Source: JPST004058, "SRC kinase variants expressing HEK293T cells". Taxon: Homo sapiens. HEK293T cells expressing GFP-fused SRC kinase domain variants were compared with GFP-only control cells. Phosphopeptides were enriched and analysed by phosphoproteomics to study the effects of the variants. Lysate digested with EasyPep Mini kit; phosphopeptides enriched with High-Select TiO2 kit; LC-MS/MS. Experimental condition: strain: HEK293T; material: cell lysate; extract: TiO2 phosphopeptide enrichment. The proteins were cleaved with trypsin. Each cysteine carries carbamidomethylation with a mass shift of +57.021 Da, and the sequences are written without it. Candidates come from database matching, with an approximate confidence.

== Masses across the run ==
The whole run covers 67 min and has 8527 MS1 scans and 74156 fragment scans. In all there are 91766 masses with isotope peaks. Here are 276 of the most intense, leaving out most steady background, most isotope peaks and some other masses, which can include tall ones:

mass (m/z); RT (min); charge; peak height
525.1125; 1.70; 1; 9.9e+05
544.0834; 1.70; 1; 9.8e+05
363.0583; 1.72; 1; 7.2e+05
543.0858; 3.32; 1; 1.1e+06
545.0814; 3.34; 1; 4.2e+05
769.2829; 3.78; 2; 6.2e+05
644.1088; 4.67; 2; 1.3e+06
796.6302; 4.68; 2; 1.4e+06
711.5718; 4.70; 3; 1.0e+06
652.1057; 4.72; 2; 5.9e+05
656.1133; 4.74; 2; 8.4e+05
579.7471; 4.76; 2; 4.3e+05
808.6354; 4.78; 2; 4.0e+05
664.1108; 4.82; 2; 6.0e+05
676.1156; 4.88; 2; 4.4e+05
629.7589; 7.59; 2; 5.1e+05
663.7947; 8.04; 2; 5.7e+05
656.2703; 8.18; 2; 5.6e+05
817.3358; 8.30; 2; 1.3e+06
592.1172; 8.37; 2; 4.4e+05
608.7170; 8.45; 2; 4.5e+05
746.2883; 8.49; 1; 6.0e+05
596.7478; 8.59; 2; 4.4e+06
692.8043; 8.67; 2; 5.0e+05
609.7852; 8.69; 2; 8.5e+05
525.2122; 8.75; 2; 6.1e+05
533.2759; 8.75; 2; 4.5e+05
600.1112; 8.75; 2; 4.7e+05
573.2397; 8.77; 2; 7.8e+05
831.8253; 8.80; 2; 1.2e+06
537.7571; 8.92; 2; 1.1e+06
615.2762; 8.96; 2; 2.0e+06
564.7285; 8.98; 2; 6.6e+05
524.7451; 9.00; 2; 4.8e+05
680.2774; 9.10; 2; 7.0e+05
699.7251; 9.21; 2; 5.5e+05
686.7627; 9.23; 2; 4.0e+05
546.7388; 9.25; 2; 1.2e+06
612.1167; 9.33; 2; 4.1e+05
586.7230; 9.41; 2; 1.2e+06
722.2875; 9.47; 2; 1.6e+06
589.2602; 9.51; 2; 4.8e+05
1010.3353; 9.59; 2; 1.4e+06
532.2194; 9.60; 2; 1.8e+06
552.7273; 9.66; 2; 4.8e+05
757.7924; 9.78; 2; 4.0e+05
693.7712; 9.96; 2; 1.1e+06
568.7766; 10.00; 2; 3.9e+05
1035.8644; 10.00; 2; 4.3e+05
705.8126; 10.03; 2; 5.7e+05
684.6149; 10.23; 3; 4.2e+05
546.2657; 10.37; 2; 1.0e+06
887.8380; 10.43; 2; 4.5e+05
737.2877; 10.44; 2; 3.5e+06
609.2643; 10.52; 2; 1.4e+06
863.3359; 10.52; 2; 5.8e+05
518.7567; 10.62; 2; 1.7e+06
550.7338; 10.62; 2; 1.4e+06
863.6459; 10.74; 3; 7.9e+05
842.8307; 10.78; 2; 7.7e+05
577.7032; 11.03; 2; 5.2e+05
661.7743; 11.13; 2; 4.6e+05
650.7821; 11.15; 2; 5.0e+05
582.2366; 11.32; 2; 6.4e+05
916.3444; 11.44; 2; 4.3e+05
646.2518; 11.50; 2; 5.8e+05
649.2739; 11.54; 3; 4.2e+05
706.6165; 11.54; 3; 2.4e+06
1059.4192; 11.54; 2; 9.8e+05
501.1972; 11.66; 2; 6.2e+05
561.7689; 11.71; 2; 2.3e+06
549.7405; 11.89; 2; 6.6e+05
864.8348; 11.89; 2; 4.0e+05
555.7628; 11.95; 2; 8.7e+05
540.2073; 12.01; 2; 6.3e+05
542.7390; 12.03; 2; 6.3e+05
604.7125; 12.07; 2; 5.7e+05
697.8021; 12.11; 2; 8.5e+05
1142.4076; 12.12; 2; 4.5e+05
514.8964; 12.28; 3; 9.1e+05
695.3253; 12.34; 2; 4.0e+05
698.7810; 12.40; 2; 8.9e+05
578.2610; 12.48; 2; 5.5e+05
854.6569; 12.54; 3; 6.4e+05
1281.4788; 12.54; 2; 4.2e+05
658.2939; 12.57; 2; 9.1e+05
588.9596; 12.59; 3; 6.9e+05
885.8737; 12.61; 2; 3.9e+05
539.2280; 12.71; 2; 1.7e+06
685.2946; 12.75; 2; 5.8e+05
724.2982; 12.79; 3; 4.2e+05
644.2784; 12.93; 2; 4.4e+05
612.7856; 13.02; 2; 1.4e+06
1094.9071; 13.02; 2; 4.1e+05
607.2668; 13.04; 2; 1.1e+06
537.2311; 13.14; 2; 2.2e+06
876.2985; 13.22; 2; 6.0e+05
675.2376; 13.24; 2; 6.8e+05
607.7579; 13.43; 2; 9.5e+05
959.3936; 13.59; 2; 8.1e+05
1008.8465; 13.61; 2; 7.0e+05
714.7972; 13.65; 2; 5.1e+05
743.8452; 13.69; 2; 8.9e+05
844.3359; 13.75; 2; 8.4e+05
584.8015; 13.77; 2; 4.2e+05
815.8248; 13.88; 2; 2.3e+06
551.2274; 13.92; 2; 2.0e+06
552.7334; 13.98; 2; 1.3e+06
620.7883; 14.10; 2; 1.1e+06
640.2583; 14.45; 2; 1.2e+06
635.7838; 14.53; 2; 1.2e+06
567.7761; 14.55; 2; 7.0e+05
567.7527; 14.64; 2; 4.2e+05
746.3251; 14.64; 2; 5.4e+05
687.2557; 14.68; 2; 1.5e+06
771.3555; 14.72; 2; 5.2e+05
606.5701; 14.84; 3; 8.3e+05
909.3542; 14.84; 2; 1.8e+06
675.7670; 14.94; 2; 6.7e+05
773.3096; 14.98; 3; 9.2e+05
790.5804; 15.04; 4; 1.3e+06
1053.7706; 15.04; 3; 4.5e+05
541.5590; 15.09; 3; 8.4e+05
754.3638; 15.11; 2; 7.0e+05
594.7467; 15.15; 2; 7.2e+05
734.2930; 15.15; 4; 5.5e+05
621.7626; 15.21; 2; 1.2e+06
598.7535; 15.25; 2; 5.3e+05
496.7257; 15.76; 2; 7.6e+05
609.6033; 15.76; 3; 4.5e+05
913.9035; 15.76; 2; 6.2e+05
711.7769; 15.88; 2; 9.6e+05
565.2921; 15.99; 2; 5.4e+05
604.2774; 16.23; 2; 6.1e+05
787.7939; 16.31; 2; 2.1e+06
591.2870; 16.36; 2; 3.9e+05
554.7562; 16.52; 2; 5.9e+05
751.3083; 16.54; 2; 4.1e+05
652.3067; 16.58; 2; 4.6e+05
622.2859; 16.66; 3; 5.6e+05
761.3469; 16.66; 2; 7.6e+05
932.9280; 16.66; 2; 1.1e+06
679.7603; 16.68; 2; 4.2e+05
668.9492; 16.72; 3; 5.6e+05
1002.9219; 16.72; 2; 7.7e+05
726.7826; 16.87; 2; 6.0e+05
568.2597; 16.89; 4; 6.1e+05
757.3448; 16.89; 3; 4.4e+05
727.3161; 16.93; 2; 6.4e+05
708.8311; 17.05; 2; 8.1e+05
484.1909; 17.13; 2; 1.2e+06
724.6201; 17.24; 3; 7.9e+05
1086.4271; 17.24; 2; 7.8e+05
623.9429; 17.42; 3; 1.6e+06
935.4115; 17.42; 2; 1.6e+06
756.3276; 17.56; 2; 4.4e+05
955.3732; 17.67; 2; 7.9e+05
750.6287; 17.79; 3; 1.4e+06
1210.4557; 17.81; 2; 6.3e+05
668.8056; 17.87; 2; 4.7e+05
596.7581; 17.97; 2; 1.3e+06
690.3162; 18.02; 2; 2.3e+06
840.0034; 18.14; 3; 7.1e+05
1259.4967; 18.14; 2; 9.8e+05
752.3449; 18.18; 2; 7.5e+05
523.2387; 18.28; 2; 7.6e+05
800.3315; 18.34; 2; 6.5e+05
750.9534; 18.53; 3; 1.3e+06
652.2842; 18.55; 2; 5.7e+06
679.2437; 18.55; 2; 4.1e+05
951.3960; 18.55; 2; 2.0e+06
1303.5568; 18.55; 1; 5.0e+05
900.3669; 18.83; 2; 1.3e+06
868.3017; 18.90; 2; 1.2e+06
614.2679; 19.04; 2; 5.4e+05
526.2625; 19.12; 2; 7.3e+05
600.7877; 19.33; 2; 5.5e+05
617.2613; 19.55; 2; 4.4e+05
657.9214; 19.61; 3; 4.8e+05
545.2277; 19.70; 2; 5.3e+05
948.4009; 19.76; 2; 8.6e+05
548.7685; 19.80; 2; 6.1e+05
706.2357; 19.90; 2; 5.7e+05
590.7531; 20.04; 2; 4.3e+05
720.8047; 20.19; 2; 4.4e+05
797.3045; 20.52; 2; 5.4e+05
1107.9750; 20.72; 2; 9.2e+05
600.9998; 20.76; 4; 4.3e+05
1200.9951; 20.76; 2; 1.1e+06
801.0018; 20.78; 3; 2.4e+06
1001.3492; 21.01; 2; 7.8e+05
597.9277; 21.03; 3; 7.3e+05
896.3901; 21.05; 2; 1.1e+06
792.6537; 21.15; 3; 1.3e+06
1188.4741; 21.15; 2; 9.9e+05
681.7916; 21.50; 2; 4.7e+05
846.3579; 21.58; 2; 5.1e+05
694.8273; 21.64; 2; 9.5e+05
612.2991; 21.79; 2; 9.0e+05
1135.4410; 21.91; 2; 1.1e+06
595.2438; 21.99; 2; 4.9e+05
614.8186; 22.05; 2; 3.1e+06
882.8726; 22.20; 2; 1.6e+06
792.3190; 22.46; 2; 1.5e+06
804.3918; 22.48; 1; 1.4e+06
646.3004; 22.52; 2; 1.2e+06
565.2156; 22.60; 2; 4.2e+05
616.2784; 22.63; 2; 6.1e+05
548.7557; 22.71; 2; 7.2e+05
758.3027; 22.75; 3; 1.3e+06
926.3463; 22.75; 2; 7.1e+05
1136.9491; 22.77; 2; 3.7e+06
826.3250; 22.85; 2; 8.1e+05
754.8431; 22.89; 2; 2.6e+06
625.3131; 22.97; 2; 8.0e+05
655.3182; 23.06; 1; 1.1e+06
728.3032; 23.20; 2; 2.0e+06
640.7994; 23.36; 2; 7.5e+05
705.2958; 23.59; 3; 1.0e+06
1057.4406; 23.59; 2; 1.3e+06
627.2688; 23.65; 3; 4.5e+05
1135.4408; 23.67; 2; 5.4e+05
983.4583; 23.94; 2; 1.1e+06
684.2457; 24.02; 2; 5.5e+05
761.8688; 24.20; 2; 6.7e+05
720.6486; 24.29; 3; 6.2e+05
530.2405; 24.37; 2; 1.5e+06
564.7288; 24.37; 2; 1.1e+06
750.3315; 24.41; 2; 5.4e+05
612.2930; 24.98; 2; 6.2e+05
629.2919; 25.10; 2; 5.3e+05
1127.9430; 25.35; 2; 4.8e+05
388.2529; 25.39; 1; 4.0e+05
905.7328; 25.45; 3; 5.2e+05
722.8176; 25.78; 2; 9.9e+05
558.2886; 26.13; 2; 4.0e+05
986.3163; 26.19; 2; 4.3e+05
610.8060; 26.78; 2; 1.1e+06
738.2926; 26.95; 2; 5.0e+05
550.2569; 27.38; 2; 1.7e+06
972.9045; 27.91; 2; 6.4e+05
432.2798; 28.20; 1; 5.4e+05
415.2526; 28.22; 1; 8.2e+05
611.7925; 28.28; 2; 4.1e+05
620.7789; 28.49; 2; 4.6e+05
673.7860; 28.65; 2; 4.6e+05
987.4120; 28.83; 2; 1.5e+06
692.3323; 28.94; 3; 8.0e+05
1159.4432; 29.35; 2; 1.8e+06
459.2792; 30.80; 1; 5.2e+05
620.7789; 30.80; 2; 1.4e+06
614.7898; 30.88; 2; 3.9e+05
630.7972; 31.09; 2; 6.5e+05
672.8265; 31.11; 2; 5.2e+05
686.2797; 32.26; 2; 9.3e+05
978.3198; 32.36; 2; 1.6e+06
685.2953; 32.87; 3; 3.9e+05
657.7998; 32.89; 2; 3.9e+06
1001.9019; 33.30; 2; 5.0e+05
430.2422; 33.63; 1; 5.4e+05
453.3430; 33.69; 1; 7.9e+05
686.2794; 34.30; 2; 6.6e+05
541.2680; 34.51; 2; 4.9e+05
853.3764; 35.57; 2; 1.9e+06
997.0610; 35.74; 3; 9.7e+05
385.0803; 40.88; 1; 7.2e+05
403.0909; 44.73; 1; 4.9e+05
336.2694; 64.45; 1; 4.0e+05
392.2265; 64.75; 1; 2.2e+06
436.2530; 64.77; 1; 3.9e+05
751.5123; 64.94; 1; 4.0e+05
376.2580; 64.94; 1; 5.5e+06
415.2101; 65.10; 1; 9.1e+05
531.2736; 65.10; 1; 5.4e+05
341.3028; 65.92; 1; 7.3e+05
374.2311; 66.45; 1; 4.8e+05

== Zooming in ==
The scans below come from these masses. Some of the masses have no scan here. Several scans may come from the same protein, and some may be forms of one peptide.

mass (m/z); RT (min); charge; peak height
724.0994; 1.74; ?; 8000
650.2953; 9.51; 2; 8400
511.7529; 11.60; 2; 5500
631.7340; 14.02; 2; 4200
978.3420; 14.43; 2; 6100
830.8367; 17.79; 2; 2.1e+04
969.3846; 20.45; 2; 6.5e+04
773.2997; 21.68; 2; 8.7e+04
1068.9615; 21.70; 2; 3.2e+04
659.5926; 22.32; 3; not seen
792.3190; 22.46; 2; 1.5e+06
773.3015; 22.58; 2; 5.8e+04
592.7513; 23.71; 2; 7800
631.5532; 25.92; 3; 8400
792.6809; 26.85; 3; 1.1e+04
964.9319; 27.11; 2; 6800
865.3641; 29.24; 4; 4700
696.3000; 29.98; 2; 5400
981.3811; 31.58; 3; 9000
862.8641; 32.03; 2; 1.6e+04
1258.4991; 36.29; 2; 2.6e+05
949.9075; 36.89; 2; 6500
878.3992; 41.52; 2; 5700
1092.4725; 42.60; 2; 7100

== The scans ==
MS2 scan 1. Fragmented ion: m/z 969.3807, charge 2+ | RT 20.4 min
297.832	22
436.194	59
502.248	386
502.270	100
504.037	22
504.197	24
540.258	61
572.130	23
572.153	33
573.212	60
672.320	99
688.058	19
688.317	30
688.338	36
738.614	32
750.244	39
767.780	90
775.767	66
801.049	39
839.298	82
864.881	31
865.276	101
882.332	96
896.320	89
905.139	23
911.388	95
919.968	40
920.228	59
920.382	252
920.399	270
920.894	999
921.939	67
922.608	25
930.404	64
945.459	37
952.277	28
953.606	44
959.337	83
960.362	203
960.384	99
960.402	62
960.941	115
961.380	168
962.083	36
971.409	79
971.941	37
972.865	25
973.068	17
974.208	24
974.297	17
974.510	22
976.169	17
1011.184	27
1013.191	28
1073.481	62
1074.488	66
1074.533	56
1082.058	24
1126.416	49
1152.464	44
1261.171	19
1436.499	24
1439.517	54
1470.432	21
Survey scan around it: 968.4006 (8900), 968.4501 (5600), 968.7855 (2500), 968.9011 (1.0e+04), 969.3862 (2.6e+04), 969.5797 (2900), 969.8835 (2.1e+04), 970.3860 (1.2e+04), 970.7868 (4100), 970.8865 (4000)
Sequences that fit:
- GHTAS(ph)ESDEQQWPEEK, tentative, 55%
- GHTASES(ph)DEQQWPEEK, doubtful, 20%
- GHT(ph)ASESDEQQWPEEK, doubtful, 10%
Peak labels for the leading candidate:
502.248	y4+
688.338	y5+ +W
1073.481	y8+ +EQQ
750.244	b7+
865.276	b8+ +D
1436.499	b12+
896.320	b15++ +PEE
436.194	b5-H3PO4+
1152.464	b11-H3PO4+
920.399	p-H3PO4++
960.384	p-H2O++
1074.488	y8+ iso1

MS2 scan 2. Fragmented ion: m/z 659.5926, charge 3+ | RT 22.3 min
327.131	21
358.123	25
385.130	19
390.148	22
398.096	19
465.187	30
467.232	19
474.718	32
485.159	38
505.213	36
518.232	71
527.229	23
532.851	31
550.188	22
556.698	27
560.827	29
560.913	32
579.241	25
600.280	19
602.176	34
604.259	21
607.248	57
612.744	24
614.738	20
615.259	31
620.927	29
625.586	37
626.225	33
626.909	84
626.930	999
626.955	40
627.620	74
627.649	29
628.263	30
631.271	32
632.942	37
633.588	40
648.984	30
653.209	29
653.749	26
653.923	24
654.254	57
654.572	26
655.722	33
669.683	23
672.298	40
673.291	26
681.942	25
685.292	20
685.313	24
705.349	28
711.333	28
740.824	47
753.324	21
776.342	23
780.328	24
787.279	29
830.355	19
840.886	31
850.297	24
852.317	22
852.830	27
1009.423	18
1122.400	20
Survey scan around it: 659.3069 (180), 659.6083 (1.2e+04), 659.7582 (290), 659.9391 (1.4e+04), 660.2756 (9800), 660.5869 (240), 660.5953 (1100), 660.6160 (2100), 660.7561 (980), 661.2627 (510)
Sequences that fit:
- S(ph)EEAHAEDSVMDHHFR, fairly confident, 90%
Peak labels:
711.333	y5+
672.298	y11++
740.824	y12++ +H
776.342	y13++ +A
560.913	y14+++ +E
628.263	y10-NH3++
607.248	b6-H3PO4+
852.830	b15-H3PO4++
398.096	a3+
626.930	p-H3PO4+++
653.923	p-NH3+++

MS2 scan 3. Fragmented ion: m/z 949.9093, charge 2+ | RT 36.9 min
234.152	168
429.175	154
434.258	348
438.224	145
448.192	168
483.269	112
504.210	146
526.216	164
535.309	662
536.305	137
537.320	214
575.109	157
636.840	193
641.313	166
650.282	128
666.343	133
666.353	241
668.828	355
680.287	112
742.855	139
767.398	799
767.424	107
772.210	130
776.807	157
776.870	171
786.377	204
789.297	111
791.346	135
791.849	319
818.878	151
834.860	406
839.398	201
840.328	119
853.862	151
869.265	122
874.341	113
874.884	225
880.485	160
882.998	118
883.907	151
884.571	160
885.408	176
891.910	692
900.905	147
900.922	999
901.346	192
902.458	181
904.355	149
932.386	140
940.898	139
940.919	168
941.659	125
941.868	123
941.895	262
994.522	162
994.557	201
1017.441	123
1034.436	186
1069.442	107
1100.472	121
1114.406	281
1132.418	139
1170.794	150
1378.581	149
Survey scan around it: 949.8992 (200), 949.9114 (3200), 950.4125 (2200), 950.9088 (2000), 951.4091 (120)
Sequences that fit:
- ETSFGS(ph)SENITMTSLSK, leaning, 75%
- ETSFGSS(ph)ENITMTSLSK, doubtful, 20%
Peak labels for the leading candidate:
434.258	y4+
535.309	y5+ +T
666.353	y6+ +M
767.398	y7+ +T
880.485	y8+ +I
994.522	y9+ +N
791.346	y14++
834.860	y15++ +S
1132.418	b10+
680.287	y12-H2O++
668.828	y13-H3PO4++
504.210	b5-H2O+
1034.436	b10-H3PO4+
1114.406	b10-H2O+
900.922	p-H3PO4++
940.898	p-H2O++

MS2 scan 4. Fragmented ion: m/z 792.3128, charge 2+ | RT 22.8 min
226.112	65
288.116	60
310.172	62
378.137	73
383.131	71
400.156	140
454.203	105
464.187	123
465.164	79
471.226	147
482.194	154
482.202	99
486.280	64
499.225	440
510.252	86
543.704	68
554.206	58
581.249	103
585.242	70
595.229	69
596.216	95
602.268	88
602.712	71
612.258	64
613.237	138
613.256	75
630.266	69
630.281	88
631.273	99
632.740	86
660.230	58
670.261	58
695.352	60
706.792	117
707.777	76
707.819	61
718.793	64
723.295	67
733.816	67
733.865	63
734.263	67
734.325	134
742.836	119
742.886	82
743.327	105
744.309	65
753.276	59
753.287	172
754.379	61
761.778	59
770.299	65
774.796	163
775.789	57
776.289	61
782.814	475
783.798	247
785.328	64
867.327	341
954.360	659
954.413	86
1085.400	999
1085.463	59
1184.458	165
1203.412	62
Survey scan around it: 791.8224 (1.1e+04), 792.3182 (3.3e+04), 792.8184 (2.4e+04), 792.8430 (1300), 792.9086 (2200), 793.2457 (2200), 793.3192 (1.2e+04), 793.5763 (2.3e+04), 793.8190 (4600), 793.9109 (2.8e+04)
Sequences that fit:
- GNNNVMSNY(ph)EAYK, confident, 98%
Peak labels:
310.172	y2+ +YK
510.252	y4+ +EA
753.287	y5+ +Y(ph)
867.327	y6+ +N
954.360	y7+ +S
1085.400	y8+ +M
1184.458	y9+ +V
400.156	b4+
499.225	b5+ +V
630.266	b6+ +M
1203.412	b10+
383.131	b4-NH3+
482.202	b5-NH3+
612.258	b6-H2O+
613.237	b6-NH3+
602.268	a6+
743.327	p-H3PO4++
783.798	p-NH3++

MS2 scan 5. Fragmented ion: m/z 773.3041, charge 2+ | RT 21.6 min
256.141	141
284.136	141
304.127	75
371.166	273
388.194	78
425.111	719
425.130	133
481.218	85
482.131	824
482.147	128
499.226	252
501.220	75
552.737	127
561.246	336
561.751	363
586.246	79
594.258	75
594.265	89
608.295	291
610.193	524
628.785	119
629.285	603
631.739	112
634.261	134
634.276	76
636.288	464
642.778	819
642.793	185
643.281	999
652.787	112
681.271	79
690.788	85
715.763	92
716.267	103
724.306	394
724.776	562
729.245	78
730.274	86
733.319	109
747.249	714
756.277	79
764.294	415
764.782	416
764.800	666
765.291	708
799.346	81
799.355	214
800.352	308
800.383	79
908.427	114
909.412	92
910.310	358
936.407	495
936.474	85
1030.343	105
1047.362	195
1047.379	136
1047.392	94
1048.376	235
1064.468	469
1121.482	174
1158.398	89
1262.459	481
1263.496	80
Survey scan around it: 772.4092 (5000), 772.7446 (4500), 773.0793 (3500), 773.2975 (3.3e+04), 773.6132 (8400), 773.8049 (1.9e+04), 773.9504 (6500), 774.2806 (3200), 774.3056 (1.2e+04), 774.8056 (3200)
Sequences that fit:
- PWSQHYHQGYY(ph), fairly confident, 85%
- PWSQHYHQGY(ph)Y, doubtful, 10%
Peak labels for the leading candidate:
425.111	y2+ +YY(ph)
482.131	y3+ +G
610.193	y4+ +Q
747.249	y5+ +H
910.310	y6+ +Y
1047.379	y7+ +H
1262.459	y9+ +SQ
631.739	y9++
724.776	y10++ +W
284.136	b2+ +PW
371.166	b3+ +S
499.226	b4+ +Q
636.288	b5+ +H
799.355	b6+ +Y
936.407	b7+ +H
1064.468	b8+ +Q
1121.482	b9+ +G
561.246	b9++
642.778	b10++ +Y
1030.343	y7-NH3+
1158.398	y8-NH3+
715.763	y10-H2O++
716.267	y10-NH3++
481.218	b4-H2O+
552.737	b9-NH3++
634.261	b10-NH3++
256.141	a2+
608.295	a5+
724.306	p-H3PO4++
764.294	p-H2O++
764.782	p-NH3++
561.751	b9++ iso1
643.281	b10++ iso1
764.800	p-H2O++ iso1

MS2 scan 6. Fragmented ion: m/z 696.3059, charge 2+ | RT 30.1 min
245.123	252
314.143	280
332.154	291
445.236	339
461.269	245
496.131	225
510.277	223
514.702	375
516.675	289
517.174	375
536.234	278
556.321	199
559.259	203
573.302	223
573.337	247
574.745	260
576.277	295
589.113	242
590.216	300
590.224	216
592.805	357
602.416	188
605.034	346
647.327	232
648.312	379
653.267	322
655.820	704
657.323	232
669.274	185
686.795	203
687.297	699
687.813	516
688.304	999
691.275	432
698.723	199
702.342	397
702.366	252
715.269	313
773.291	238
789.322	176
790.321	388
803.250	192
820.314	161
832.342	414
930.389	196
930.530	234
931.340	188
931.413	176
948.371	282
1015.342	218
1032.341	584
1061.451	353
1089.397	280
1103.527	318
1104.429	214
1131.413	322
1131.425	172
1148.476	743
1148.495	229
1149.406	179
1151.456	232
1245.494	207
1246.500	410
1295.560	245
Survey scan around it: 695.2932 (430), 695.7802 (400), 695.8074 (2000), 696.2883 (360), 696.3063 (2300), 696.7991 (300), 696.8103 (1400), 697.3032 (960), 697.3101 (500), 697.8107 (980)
Sequences that fit:
- RTWDDDY(ph)VLK isolated at M+1, tentative, 40%
Peak labels:
832.342	y6+
559.259	b4+
789.322	b6+ +DD
1032.341	b7+ +Y(ph)
516.675	b7++
1131.413	b8+ +V
686.795	p-H2O++
687.297	p-NH3++
517.174	b7++ iso1
790.321	b6+ iso1

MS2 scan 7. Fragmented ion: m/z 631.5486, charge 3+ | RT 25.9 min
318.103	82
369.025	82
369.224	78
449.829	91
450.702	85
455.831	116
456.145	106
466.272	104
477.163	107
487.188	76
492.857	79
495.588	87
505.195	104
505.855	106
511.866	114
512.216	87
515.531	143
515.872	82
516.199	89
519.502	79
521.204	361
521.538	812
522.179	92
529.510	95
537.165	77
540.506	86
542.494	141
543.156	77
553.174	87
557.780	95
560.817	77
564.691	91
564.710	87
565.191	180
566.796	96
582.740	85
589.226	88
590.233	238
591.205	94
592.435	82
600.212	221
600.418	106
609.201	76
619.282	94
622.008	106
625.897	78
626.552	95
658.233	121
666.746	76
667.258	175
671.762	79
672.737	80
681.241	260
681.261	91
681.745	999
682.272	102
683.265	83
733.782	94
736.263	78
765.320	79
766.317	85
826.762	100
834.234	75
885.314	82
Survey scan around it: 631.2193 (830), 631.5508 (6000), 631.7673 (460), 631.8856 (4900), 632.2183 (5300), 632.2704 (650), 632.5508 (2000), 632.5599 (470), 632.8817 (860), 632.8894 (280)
Sequences that fit: unassigned

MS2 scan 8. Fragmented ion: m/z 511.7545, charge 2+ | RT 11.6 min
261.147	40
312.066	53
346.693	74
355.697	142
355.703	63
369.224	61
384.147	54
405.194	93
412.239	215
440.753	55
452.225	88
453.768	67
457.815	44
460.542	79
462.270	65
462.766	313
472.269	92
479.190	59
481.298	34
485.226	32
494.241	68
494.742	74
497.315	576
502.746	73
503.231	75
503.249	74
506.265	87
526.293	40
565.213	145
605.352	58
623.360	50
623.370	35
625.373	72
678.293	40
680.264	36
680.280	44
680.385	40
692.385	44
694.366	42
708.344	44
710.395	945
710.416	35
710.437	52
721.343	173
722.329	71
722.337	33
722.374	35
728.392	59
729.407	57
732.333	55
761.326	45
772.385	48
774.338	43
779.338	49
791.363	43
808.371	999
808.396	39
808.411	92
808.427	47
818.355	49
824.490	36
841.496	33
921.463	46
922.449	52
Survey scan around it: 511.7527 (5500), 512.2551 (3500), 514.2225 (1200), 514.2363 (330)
Sequences that fit:
- TLSGS(ph)PRPK, confident, 99%
Peak labels:
497.315	y4+
721.343	y6+ +GS(ph)
808.371	y7+ +S
921.463	y8+ +L
779.338	b7+
623.360	y6-H3PO4+
710.395	y7-H3PO4+
355.703	y7-H3PO4++
412.239	y8-H3PO4++
452.225	y8-H2O++
761.326	b7-H2O+
462.766	p-H3PO4++
502.746	p-H2O++
503.249	p-NH3++

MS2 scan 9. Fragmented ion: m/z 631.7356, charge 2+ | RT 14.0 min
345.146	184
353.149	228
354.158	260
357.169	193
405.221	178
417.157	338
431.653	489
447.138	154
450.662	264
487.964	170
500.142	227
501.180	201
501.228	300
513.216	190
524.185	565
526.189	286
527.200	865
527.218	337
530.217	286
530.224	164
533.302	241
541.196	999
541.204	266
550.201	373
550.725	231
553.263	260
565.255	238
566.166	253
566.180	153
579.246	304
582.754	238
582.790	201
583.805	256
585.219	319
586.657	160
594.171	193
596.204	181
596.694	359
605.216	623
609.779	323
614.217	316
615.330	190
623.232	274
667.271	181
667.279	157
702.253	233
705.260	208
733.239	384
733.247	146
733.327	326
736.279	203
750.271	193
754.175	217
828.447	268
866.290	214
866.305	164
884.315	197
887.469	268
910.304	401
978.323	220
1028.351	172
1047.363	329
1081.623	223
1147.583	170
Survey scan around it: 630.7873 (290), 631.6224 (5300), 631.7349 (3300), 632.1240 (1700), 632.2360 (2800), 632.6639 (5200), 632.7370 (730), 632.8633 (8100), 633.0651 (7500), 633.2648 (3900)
Against scan 5, this peptide measures about 283.14 Da lighter. Shared peaks include that scan's y6+ and y7+. Shifted by that mass: scan 5's b5+ to 353.149 (b3+ here).
Sequences that fit:
- SQHY(ph)HQGYY, confident, 99%
Peak labels:
345.146	y2+ +YY
530.224	y4+ +QG
667.279	y5+ +H
910.304	y6+ +Y(ph)
1047.363	y7+ +H
524.185	y7++
353.149	b3+ +SQH
733.247	b5+ +Y(ph)H
541.196	b8++ +QGY
447.138	y6-NH3++
450.662	b7-H2O++
582.754	p-H3PO4++
623.232	p-NH3++

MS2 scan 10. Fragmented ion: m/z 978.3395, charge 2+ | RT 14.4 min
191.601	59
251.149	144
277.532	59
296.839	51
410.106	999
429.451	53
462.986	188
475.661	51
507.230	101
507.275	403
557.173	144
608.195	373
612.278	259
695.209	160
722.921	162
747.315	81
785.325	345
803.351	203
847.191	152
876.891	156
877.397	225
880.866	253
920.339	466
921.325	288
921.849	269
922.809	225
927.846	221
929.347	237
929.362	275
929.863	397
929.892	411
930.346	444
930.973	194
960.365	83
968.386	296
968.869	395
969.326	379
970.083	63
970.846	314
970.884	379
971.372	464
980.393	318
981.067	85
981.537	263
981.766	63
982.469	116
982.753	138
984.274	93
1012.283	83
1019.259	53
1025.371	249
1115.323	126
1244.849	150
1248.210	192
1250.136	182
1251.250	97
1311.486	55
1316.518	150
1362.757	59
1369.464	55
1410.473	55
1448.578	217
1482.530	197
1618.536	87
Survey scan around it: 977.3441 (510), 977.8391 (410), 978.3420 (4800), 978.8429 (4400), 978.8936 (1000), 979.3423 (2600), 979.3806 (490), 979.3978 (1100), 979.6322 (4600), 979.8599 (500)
Sequences that fit:
- GGHSSVSTES(ph)ESSSFHS(ph)S, doubtful, 20%
- GGHSSVSTESES(ph)SSFHS(ph)S, doubtful, 15%
- GGHSSVSTESESSS(ph)FHS(ph)S, doubtful, 10%
- GGHSSVSTESESS(ph)SFHS(ph)S, doubtful, 5%
Peak labels for the leading candidate:
410.106	y3+ +HS(ph)S
557.173	y4+ +F
921.325	y16++
612.278	b7+
507.230	b6-H2O+
1448.578	b15-H3PO4+
929.347	p-H3PO4++
969.326	p-H2O++

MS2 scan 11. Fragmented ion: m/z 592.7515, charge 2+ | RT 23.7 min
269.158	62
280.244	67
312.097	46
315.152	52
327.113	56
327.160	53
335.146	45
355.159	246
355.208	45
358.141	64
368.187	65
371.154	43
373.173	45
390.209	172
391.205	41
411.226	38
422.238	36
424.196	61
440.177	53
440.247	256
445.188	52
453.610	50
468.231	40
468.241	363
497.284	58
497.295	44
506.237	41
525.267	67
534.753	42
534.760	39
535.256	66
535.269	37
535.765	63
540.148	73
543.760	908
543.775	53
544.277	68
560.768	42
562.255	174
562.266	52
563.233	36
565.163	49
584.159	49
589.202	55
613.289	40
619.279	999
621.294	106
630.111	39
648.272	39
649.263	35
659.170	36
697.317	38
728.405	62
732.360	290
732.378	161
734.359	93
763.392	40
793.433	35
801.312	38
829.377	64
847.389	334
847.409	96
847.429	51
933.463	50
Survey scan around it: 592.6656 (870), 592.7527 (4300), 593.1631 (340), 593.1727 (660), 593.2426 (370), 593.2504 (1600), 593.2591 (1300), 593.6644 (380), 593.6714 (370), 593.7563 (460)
Sequences that fit:
- GS(ph)LDLGGDSAGR, fairly confident, 90%
Peak labels:
390.209	y4+
562.255	y6+ +GD
619.279	y7+ +G
732.360	y8+ +L
847.389	y9+ +D
424.196	y9++
829.377	y9-H2O+
355.159	b4-H3PO4+
468.241	b5-H3PO4+
525.267	b6-H3PO4+
697.317	b8-H3PO4+
543.760	p-H3PO4++

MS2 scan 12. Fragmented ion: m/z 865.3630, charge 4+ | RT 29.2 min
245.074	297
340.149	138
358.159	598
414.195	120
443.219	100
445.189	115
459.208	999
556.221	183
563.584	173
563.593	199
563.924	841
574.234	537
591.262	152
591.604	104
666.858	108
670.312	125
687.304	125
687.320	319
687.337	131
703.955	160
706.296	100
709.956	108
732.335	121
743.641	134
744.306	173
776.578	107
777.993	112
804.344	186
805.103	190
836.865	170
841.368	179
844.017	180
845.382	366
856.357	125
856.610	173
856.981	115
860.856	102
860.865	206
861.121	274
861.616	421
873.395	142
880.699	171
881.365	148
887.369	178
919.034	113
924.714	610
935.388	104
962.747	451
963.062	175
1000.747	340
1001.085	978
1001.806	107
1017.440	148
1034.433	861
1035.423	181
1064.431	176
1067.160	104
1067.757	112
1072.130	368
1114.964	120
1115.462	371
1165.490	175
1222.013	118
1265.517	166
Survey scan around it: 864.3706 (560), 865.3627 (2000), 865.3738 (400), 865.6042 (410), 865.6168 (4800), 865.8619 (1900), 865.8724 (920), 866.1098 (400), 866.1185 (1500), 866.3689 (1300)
Sequences that fit:
- DELTDLDQSNVTEET(ph)PEGEEHHPVADTENK, tentative, 60%
- DELTDLDQSNVTEETPEGEEHHPVADT(ph)ENK, doubtful, 30%
Peak labels for the leading candidate:
563.584	y15+++
935.388	y16++ +T(ph)
1064.431	y18++ +EE
709.956	y18+++
1114.964	y19++ +T
743.641	y19+++
924.714	y24+++
1000.747	y26+++ +DL
1034.433	y27+++ +T
1072.130	y28+++ +L
804.344	y28++++
245.074	b2+ +DE
358.159	b3+ +L
459.208	b4+ +T
574.234	b5+ +D
687.320	b6+ +L
1017.440	b9+ +DQS
340.149	b3-H2O+
556.221	b5-H2O+
860.865	p-H2O++++
861.121	p-NH3++++
1001.085	y26+++ iso1

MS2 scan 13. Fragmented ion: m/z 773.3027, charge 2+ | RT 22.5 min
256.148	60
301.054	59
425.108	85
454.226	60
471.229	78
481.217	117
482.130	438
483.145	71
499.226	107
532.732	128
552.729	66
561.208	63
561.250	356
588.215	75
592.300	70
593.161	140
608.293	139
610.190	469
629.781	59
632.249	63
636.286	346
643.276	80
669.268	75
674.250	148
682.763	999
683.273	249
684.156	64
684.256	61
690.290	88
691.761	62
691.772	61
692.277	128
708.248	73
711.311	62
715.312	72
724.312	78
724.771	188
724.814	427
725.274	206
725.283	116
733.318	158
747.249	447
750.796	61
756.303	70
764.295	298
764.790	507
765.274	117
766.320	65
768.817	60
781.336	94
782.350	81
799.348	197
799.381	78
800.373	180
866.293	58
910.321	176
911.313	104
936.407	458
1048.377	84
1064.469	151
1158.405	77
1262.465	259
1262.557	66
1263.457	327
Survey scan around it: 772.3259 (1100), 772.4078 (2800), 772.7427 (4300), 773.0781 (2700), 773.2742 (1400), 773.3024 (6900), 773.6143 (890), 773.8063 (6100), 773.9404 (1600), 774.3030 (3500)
The same precursor as scan 5. A modification may sit on another residue here, which would move the fragments between the two sites. The peaks in common include scan 5's b9++, y2+, y3+, y4+, y5+, y6+, y9+ and y10++.
Sequences that fit:
- PWSQHYHQGY(ph)Y, fairly confident, 95%
Peak labels:
425.108	y2+ +Y(ph)Y
482.130	y3+ +G
610.190	y4+ +Q
747.249	y5+ +H
910.321	y6+ +Y
588.215	y8++ +QH
1262.465	y9+ +S
724.771	y10++ +W
499.226	b4+
636.286	b5+ +H
799.348	b6+ +Y
936.407	b7+ +H
1064.469	b8+ +Q
532.732	b8++
561.250	b9++ +G
682.763	b10++ +Y(ph)
593.161	y4-NH3+
1158.405	y8-NH3+
481.217	b4-H2O+
781.336	b6-H2O+
552.729	b9-NH3++
674.250	b10-NH3++
256.148	a2+
608.293	a5+
724.312	p-H3PO4++
764.295	p-H2O++
764.790	p-NH3++
725.274	y10++ iso1

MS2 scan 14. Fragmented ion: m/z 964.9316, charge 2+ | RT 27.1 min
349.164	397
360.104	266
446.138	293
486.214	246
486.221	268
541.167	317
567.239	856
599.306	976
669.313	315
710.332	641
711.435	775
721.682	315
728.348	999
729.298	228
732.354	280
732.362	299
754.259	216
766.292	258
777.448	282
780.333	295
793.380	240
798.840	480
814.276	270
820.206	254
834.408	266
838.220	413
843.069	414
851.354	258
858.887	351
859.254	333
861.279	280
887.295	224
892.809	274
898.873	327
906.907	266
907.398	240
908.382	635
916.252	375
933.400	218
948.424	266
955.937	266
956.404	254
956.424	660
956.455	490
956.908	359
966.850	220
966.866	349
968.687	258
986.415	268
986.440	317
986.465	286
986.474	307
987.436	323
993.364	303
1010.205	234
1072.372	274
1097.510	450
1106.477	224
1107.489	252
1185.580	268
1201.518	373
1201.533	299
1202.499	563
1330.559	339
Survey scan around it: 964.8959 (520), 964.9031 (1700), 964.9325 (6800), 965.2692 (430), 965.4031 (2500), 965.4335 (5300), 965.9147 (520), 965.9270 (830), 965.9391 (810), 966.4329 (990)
Sequences that fit:
- INEELESQYQQSMDSK, fairly confident, 90%
Peak labels:
567.239	y5+
986.415	y8+ +YQQ
1201.518	y10+ +SQ
1330.559	y11+ +E
851.354	y14++ +EEL
908.382	y15++ +N
486.221	b4+
599.306	b5+ +L
728.348	b6+ +E
710.332	b6-H2O+
955.937	p-H2O++
956.424	p-NH3++

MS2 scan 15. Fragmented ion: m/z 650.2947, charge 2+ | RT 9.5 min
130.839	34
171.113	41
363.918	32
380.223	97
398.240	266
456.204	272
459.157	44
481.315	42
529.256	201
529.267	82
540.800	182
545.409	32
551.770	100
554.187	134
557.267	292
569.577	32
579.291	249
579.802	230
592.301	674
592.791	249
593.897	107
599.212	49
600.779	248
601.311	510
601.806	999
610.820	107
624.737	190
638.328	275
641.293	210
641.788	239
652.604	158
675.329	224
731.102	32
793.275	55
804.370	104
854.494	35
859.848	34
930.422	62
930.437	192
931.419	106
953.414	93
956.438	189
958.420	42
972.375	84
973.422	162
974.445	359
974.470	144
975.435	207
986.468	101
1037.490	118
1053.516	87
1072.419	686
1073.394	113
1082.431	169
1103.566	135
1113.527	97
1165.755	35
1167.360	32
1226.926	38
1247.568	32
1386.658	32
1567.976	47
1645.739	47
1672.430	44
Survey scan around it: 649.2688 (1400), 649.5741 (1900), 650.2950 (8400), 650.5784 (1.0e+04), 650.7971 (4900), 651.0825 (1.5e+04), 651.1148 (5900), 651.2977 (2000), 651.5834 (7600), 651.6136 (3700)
Sequences that fit:
- VKTS(ph)EEQAEAK, tentative, 55%
- VKT(ph)SEEQAEAK, tentative, 45%
Peak labels for the leading candidate:
675.329	y6+
804.370	y7+ +E
1072.419	y9+ +TS(ph)
1082.431	b9+
529.267	y5-NH3+
974.445	y9-H3PO4+
551.770	y10-H3PO4++
398.240	b4-H3PO4+
601.311	p-H3PO4++
641.293	p-H2O++
641.788	p-NH3++

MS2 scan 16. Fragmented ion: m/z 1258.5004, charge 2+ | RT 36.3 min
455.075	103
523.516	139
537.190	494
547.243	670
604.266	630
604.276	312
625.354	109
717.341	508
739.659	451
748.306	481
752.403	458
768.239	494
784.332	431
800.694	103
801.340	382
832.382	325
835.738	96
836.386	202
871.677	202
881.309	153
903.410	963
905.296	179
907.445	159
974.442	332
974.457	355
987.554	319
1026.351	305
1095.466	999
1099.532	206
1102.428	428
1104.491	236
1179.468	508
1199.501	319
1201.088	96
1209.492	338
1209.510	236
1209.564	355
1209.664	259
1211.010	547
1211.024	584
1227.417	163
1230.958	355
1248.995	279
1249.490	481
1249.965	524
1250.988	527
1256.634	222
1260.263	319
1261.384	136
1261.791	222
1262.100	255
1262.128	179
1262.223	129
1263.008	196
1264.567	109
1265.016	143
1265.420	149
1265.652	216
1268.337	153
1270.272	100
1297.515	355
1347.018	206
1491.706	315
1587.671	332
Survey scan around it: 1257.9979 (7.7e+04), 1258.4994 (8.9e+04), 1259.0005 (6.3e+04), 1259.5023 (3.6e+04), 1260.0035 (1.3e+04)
Sequences that fit:
- S(ph)ASPDDDLGSSNWEAADLGNEER isolated at M+1, doubtful, 35%
- SAS(ph)PDDDLGSSNWEAADLGNEER isolated at M+1, doubtful, 35%
- SASPDDDLGSS(ph)NWEAADLGNEER isolated at M+1, doubtful, 10%
- SASPDDDLGS(ph)SNWEAADLGNEER isolated at M+1, doubtful, 5%
Peak labels for the leading candidate:
547.243	y4+
604.266	y5+ +G
717.341	y6+ +L
832.382	y7+ +D
903.410	y8+ +A
974.457	y9+ +A
1095.466	y20++
881.309	b8+
1248.995	p-H2O++
1249.490	p-NH3++

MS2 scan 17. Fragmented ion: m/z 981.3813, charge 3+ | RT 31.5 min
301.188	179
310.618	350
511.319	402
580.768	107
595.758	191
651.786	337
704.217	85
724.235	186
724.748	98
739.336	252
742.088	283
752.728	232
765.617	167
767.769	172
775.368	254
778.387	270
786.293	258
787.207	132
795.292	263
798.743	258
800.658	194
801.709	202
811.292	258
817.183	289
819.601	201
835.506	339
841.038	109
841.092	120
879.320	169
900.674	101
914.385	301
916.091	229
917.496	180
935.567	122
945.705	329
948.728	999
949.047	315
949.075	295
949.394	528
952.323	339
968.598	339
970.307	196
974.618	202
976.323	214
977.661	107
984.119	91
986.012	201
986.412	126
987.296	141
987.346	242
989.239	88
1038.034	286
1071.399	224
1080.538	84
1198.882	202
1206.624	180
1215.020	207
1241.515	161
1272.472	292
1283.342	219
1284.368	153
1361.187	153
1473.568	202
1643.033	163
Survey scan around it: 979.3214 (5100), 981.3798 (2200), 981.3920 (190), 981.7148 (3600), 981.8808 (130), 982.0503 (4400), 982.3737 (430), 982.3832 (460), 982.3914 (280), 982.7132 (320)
Sequences that fit:
- GRLDSSEMDHSENEDY(ph)TMSS(ph)PLPGK, doubtful, 25%
- GRLDSS(ph)EMDHS(ph)ENEDYTMSSPLPGK, doubtful, 5%
- GRLDS(ph)SEMDHS(ph)ENEDYTMSSPLPGK, doubtful, 5%
- GRLDSSEMDHSENEDY(ph)TMS(ph)SPLPGK, doubtful, 5%
Peak labels for the leading candidate:
301.188	y3+ +PGK
511.319	y5+ +PL
1272.472	b22-H3PO4++
948.728	p-H3PO4+++

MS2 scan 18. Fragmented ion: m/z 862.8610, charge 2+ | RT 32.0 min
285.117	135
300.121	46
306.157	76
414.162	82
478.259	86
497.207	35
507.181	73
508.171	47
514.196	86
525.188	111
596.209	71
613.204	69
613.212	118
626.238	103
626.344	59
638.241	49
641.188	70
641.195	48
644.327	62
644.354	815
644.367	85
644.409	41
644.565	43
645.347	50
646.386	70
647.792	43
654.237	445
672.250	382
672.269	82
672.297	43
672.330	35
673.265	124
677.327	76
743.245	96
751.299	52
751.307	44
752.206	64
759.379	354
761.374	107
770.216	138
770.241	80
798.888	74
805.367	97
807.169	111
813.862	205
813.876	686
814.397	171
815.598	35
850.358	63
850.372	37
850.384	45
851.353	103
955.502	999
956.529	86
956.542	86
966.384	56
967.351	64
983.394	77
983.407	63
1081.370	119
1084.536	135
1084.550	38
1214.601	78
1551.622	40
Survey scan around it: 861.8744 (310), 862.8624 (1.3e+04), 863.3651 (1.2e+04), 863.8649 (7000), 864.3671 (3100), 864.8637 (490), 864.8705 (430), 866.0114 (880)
Sequences that fit:
- SS(ph)QEEEPVDPQLMR, tentative, 55%
- S(ph)SQEEEPVDPQLMR, tentative, 40%
Peak labels for the leading candidate:
306.157	y2+ +MR
644.354	y5+ +PQL
759.379	y6+ +D
955.502	y8+ +PV
478.259	y8++
1084.550	y9+ +E
641.188	b5+
770.216	b6+ +E
1081.370	b9+ +PVD
285.117	b3-H3PO4+
414.162	b4-H3PO4+
672.250	b6-H3PO4+
752.206	b6-H2O+
983.394	b9-H3PO4+
813.876	p-H3PO4++

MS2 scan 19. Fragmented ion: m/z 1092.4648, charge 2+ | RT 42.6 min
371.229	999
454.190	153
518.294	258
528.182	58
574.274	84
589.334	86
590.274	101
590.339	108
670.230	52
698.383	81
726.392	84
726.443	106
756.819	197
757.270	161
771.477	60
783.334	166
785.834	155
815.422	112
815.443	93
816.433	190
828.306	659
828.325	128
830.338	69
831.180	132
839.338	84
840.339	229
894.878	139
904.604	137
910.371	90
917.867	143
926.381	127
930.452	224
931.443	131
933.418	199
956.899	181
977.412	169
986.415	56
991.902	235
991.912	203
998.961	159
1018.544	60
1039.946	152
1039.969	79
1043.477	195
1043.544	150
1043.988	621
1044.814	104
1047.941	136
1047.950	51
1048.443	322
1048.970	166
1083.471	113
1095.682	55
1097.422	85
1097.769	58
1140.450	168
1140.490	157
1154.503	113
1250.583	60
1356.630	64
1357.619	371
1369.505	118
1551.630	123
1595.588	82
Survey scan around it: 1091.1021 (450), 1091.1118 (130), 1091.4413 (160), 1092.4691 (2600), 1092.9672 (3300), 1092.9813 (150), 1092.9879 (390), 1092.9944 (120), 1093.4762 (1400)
Sequences that fit:
- TDKSSAS(ph)APDVDDPEAFPALA, leaning, 70%
- TDKS(ph)SASAPDVDDPEAFPALA, doubtful, 10%
- TDKSS(ph)ASAPDVDDPEAFPALA, doubtful, 5%
Peak labels for the leading candidate:
371.229	y4+
518.294	y5+ +F
589.334	y6+ +A
815.422	y8+ +PE
930.452	y9+ +D
1356.630	y13+
590.274	b6+
757.270	b7+ +S(ph)
828.306	b8+ +A
1369.505	b13+
1595.588	b15+ +PE
1047.950	b20++
998.961	b20-H3PO4++
1043.477	p-H3PO4++
1083.471	p-H2O++

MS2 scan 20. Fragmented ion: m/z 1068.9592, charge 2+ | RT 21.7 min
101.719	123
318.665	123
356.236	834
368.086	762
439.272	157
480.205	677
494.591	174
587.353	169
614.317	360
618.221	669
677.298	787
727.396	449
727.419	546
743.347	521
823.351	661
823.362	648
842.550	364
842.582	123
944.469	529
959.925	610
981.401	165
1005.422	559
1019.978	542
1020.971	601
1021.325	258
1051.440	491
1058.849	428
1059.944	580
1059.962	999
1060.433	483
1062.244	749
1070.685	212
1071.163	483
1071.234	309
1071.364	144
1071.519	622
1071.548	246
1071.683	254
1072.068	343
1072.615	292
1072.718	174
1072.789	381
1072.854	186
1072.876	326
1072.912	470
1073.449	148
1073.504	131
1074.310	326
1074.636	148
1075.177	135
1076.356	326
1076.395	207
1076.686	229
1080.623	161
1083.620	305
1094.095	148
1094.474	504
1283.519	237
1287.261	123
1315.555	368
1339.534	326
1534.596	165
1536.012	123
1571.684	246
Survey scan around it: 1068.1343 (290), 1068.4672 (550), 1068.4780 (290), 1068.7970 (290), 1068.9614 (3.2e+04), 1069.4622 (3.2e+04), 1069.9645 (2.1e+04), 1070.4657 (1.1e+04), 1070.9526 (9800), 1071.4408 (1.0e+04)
Sequences that fit:
- KINEELESQY(ph)QQSMDSK, tentative, 45%
- KINEELESQYQQS(ph)MDSK, doubtful, 25%
- KINEELES(ph)QYQQSMDSK, doubtful, 20%
Peak labels for the leading candidate:
480.205	y4+
823.362	y7+ +QQS
356.236	b3+ +KIN
614.317	b5+ +EE
727.396	b6+ +L
1071.519	b9+ +ESQ
677.298	y6-H2O+
1019.978	p-H3PO4++
1059.962	p-H2O++
1060.433	p-NH3++

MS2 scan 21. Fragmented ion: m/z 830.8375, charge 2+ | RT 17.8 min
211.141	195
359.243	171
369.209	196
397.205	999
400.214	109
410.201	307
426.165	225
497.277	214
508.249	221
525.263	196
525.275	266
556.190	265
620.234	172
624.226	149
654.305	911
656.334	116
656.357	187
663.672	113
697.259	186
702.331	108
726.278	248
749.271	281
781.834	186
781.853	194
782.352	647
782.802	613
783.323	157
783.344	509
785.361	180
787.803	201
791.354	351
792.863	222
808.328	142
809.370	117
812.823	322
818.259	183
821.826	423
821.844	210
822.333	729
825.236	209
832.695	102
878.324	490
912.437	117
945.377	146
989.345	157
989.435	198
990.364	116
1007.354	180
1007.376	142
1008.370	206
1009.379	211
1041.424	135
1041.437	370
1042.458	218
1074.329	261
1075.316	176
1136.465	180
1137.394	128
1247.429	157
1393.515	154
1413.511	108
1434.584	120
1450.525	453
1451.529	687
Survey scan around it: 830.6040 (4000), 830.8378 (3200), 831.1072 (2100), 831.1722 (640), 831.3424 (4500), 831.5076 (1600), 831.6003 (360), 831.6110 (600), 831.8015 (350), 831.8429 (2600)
Sequences that fit:
- PIGEQEEEEY(ph)ETK, confident, 99%
Peak labels:
620.234	y4+
749.271	y5+ +E
878.324	y6+ +E
1007.354	y7+ +E
1393.515	y10+ +EQE
697.259	y10++
1450.525	y11+ +G
211.141	b2+ +PI
397.205	b4+ +GE
525.263	b5+ +Q
654.305	b6+ +E
783.344	b7+ +E
1041.437	b9+ +EE
1413.511	b11+ +Y(ph)E
989.345	y7-H2O+
1247.429	y9-NH3+
624.226	y9-NH3++
508.249	b5-NH3+
781.853	p-H3PO4++
821.826	p-H2O++
822.333	p-NH3++
1451.529	y11+ iso1

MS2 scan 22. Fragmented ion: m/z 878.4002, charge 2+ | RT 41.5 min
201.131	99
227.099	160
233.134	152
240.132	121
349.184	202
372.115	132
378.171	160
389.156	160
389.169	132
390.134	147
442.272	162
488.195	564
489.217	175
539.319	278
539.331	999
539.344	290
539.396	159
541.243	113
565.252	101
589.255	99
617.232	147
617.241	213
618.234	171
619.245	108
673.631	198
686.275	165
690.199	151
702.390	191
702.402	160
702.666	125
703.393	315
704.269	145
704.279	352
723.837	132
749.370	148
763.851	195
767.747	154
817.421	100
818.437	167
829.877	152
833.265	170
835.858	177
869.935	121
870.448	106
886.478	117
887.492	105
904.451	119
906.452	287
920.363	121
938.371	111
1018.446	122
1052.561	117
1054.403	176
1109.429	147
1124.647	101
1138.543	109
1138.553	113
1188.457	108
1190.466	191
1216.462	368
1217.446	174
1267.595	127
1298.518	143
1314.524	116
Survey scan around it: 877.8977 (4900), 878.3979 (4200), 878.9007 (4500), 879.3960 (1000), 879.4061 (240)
Sequences that fit:
- PMCVESFSDYPPLGR isolated at M+1, fairly confident, 90%
Peak labels:
442.272	y4+
539.331	y5+ +P
702.390	y6+ +Y
817.421	y7+ +D
904.451	y8+ +S
1138.553	y10+ +SF
1267.595	y11+ +E
763.851	y13++ +CV
488.195	b4+
617.241	b5+ +E
704.279	b6+ +S
938.371	b8+ +FS
1216.462	b10+ +DY
920.363	b8-H2O+
703.393	y6+ iso1

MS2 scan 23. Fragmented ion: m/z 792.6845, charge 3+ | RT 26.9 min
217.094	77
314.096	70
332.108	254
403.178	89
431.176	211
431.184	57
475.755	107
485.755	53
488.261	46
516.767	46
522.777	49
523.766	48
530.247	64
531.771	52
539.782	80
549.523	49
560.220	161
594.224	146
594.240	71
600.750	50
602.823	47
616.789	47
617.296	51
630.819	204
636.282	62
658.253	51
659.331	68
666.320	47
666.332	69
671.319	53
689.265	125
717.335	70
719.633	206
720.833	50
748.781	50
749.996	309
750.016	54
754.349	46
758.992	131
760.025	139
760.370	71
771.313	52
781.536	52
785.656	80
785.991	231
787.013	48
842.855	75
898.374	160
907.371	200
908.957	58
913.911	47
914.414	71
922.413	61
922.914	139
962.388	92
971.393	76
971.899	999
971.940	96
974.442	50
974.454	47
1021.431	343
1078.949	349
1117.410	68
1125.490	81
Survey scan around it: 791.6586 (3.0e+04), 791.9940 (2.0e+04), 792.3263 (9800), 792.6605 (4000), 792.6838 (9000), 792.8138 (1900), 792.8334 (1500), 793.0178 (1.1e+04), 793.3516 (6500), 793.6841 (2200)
Sequences that fit:
- GAPGLAHLQESQAGS(ph)DTDVEEGK, doubtful, 30%
- GAPGLAHLQESQAGSDT(ph)DVEEGK, doubtful, 20%
Peak labels for the leading candidate:
594.224	y11++
658.253	y12++ +Q
749.996	y21+++
630.819	b13++
659.331	b14++ +G
760.025	p-H3PO4+++
787.013	p-NH3+++

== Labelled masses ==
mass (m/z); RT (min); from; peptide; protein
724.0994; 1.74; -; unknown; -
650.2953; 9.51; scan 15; VKTS(ph)EEQAEAK (site uncertain); RABGGTA
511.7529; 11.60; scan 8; TLSGS(ph)PRPK; CABLES1
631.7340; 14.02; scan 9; SQHY(ph)HQGYY; HNRNPU
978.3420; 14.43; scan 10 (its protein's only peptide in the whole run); GGHSSVSTES(ph)ESSSFHS(ph)S (only a guess); CXCR4, if the peptide is right (rests on one peptide)
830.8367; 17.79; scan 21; PIGEQEEEEY(ph)ETK; HECTD1
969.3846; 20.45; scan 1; GHTAS(ph)ESDEQQWPEEK (site uncertain); PDS5B
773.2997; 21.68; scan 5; PWSQHYHQGYY(ph) (site uncertain); HNRNPU
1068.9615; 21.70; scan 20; KINEELESQY(ph)QQSMDSK (site uncertain); SMAP
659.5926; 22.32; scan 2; S(ph)EEAHAEDSVMDHHFR; SERBP1
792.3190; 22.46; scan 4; GNNNVMSNY(ph)EAYK; DDX42
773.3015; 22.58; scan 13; PWSQHYHQGY(ph)Y; HNRNPU
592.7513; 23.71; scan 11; GS(ph)LDLGGDSAGR; HNRNPU
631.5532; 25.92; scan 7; unknown; -
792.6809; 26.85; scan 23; GAPGLAHLQESQAGS(ph)DTDVEEGK (only a guess); MDC1, if the peptide is right
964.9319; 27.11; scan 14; INEELESQYQQSMDSK; SMAP
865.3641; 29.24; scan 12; DELTDLDQSNVTEET(ph)PEGEEHHPVADTENK (site uncertain); a variant or close relative of SERBP1
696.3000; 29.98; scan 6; RTWDDDY(ph)VLK isolated at M+1 (only a guess); HECTD1, if the peptide is right
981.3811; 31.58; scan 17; GRLDSSEMDHSENEDY(ph)TMSS(ph)PLPGK (only a guess); PDS5B, if the peptide is right
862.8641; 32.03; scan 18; SS(ph)QEEEPVDPQLMR (site uncertain); PBX2
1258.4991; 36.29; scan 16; S(ph)ASPDDDLGSSNWEAADLGNEER isolated at M+1 (site uncertain); SMAP
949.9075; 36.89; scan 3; ETSFGS(ph)SENITMTSLSK (site uncertain); SYNRG
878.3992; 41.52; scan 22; PMCVESFSDYPPLGR isolated at M+1; EEF1A1 (or a close relative)
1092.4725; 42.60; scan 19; TDKSSAS(ph)APDVDDPEAFPALA (site uncertain); SERBP1

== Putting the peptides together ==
- Scans 2, 12 and 19: 3 peptides of SERPINE1 mRNA-binding protein 1 (SERBP1, Q8NC51) or of its close relatives.
- Scans 5, 9, 11 and 13: 3 peptides of Heterogeneous nuclear ribonucleoprotein U (HNRNPU, Q00839). These scans cover residues 58-69 and 815-825 of its 825 residues.
- Scans 14, 16 and 20: 3 peptides of Small acidic protein (SMAP, O00193). These scans cover residues 15-37 and 75-91 of its 183 residues.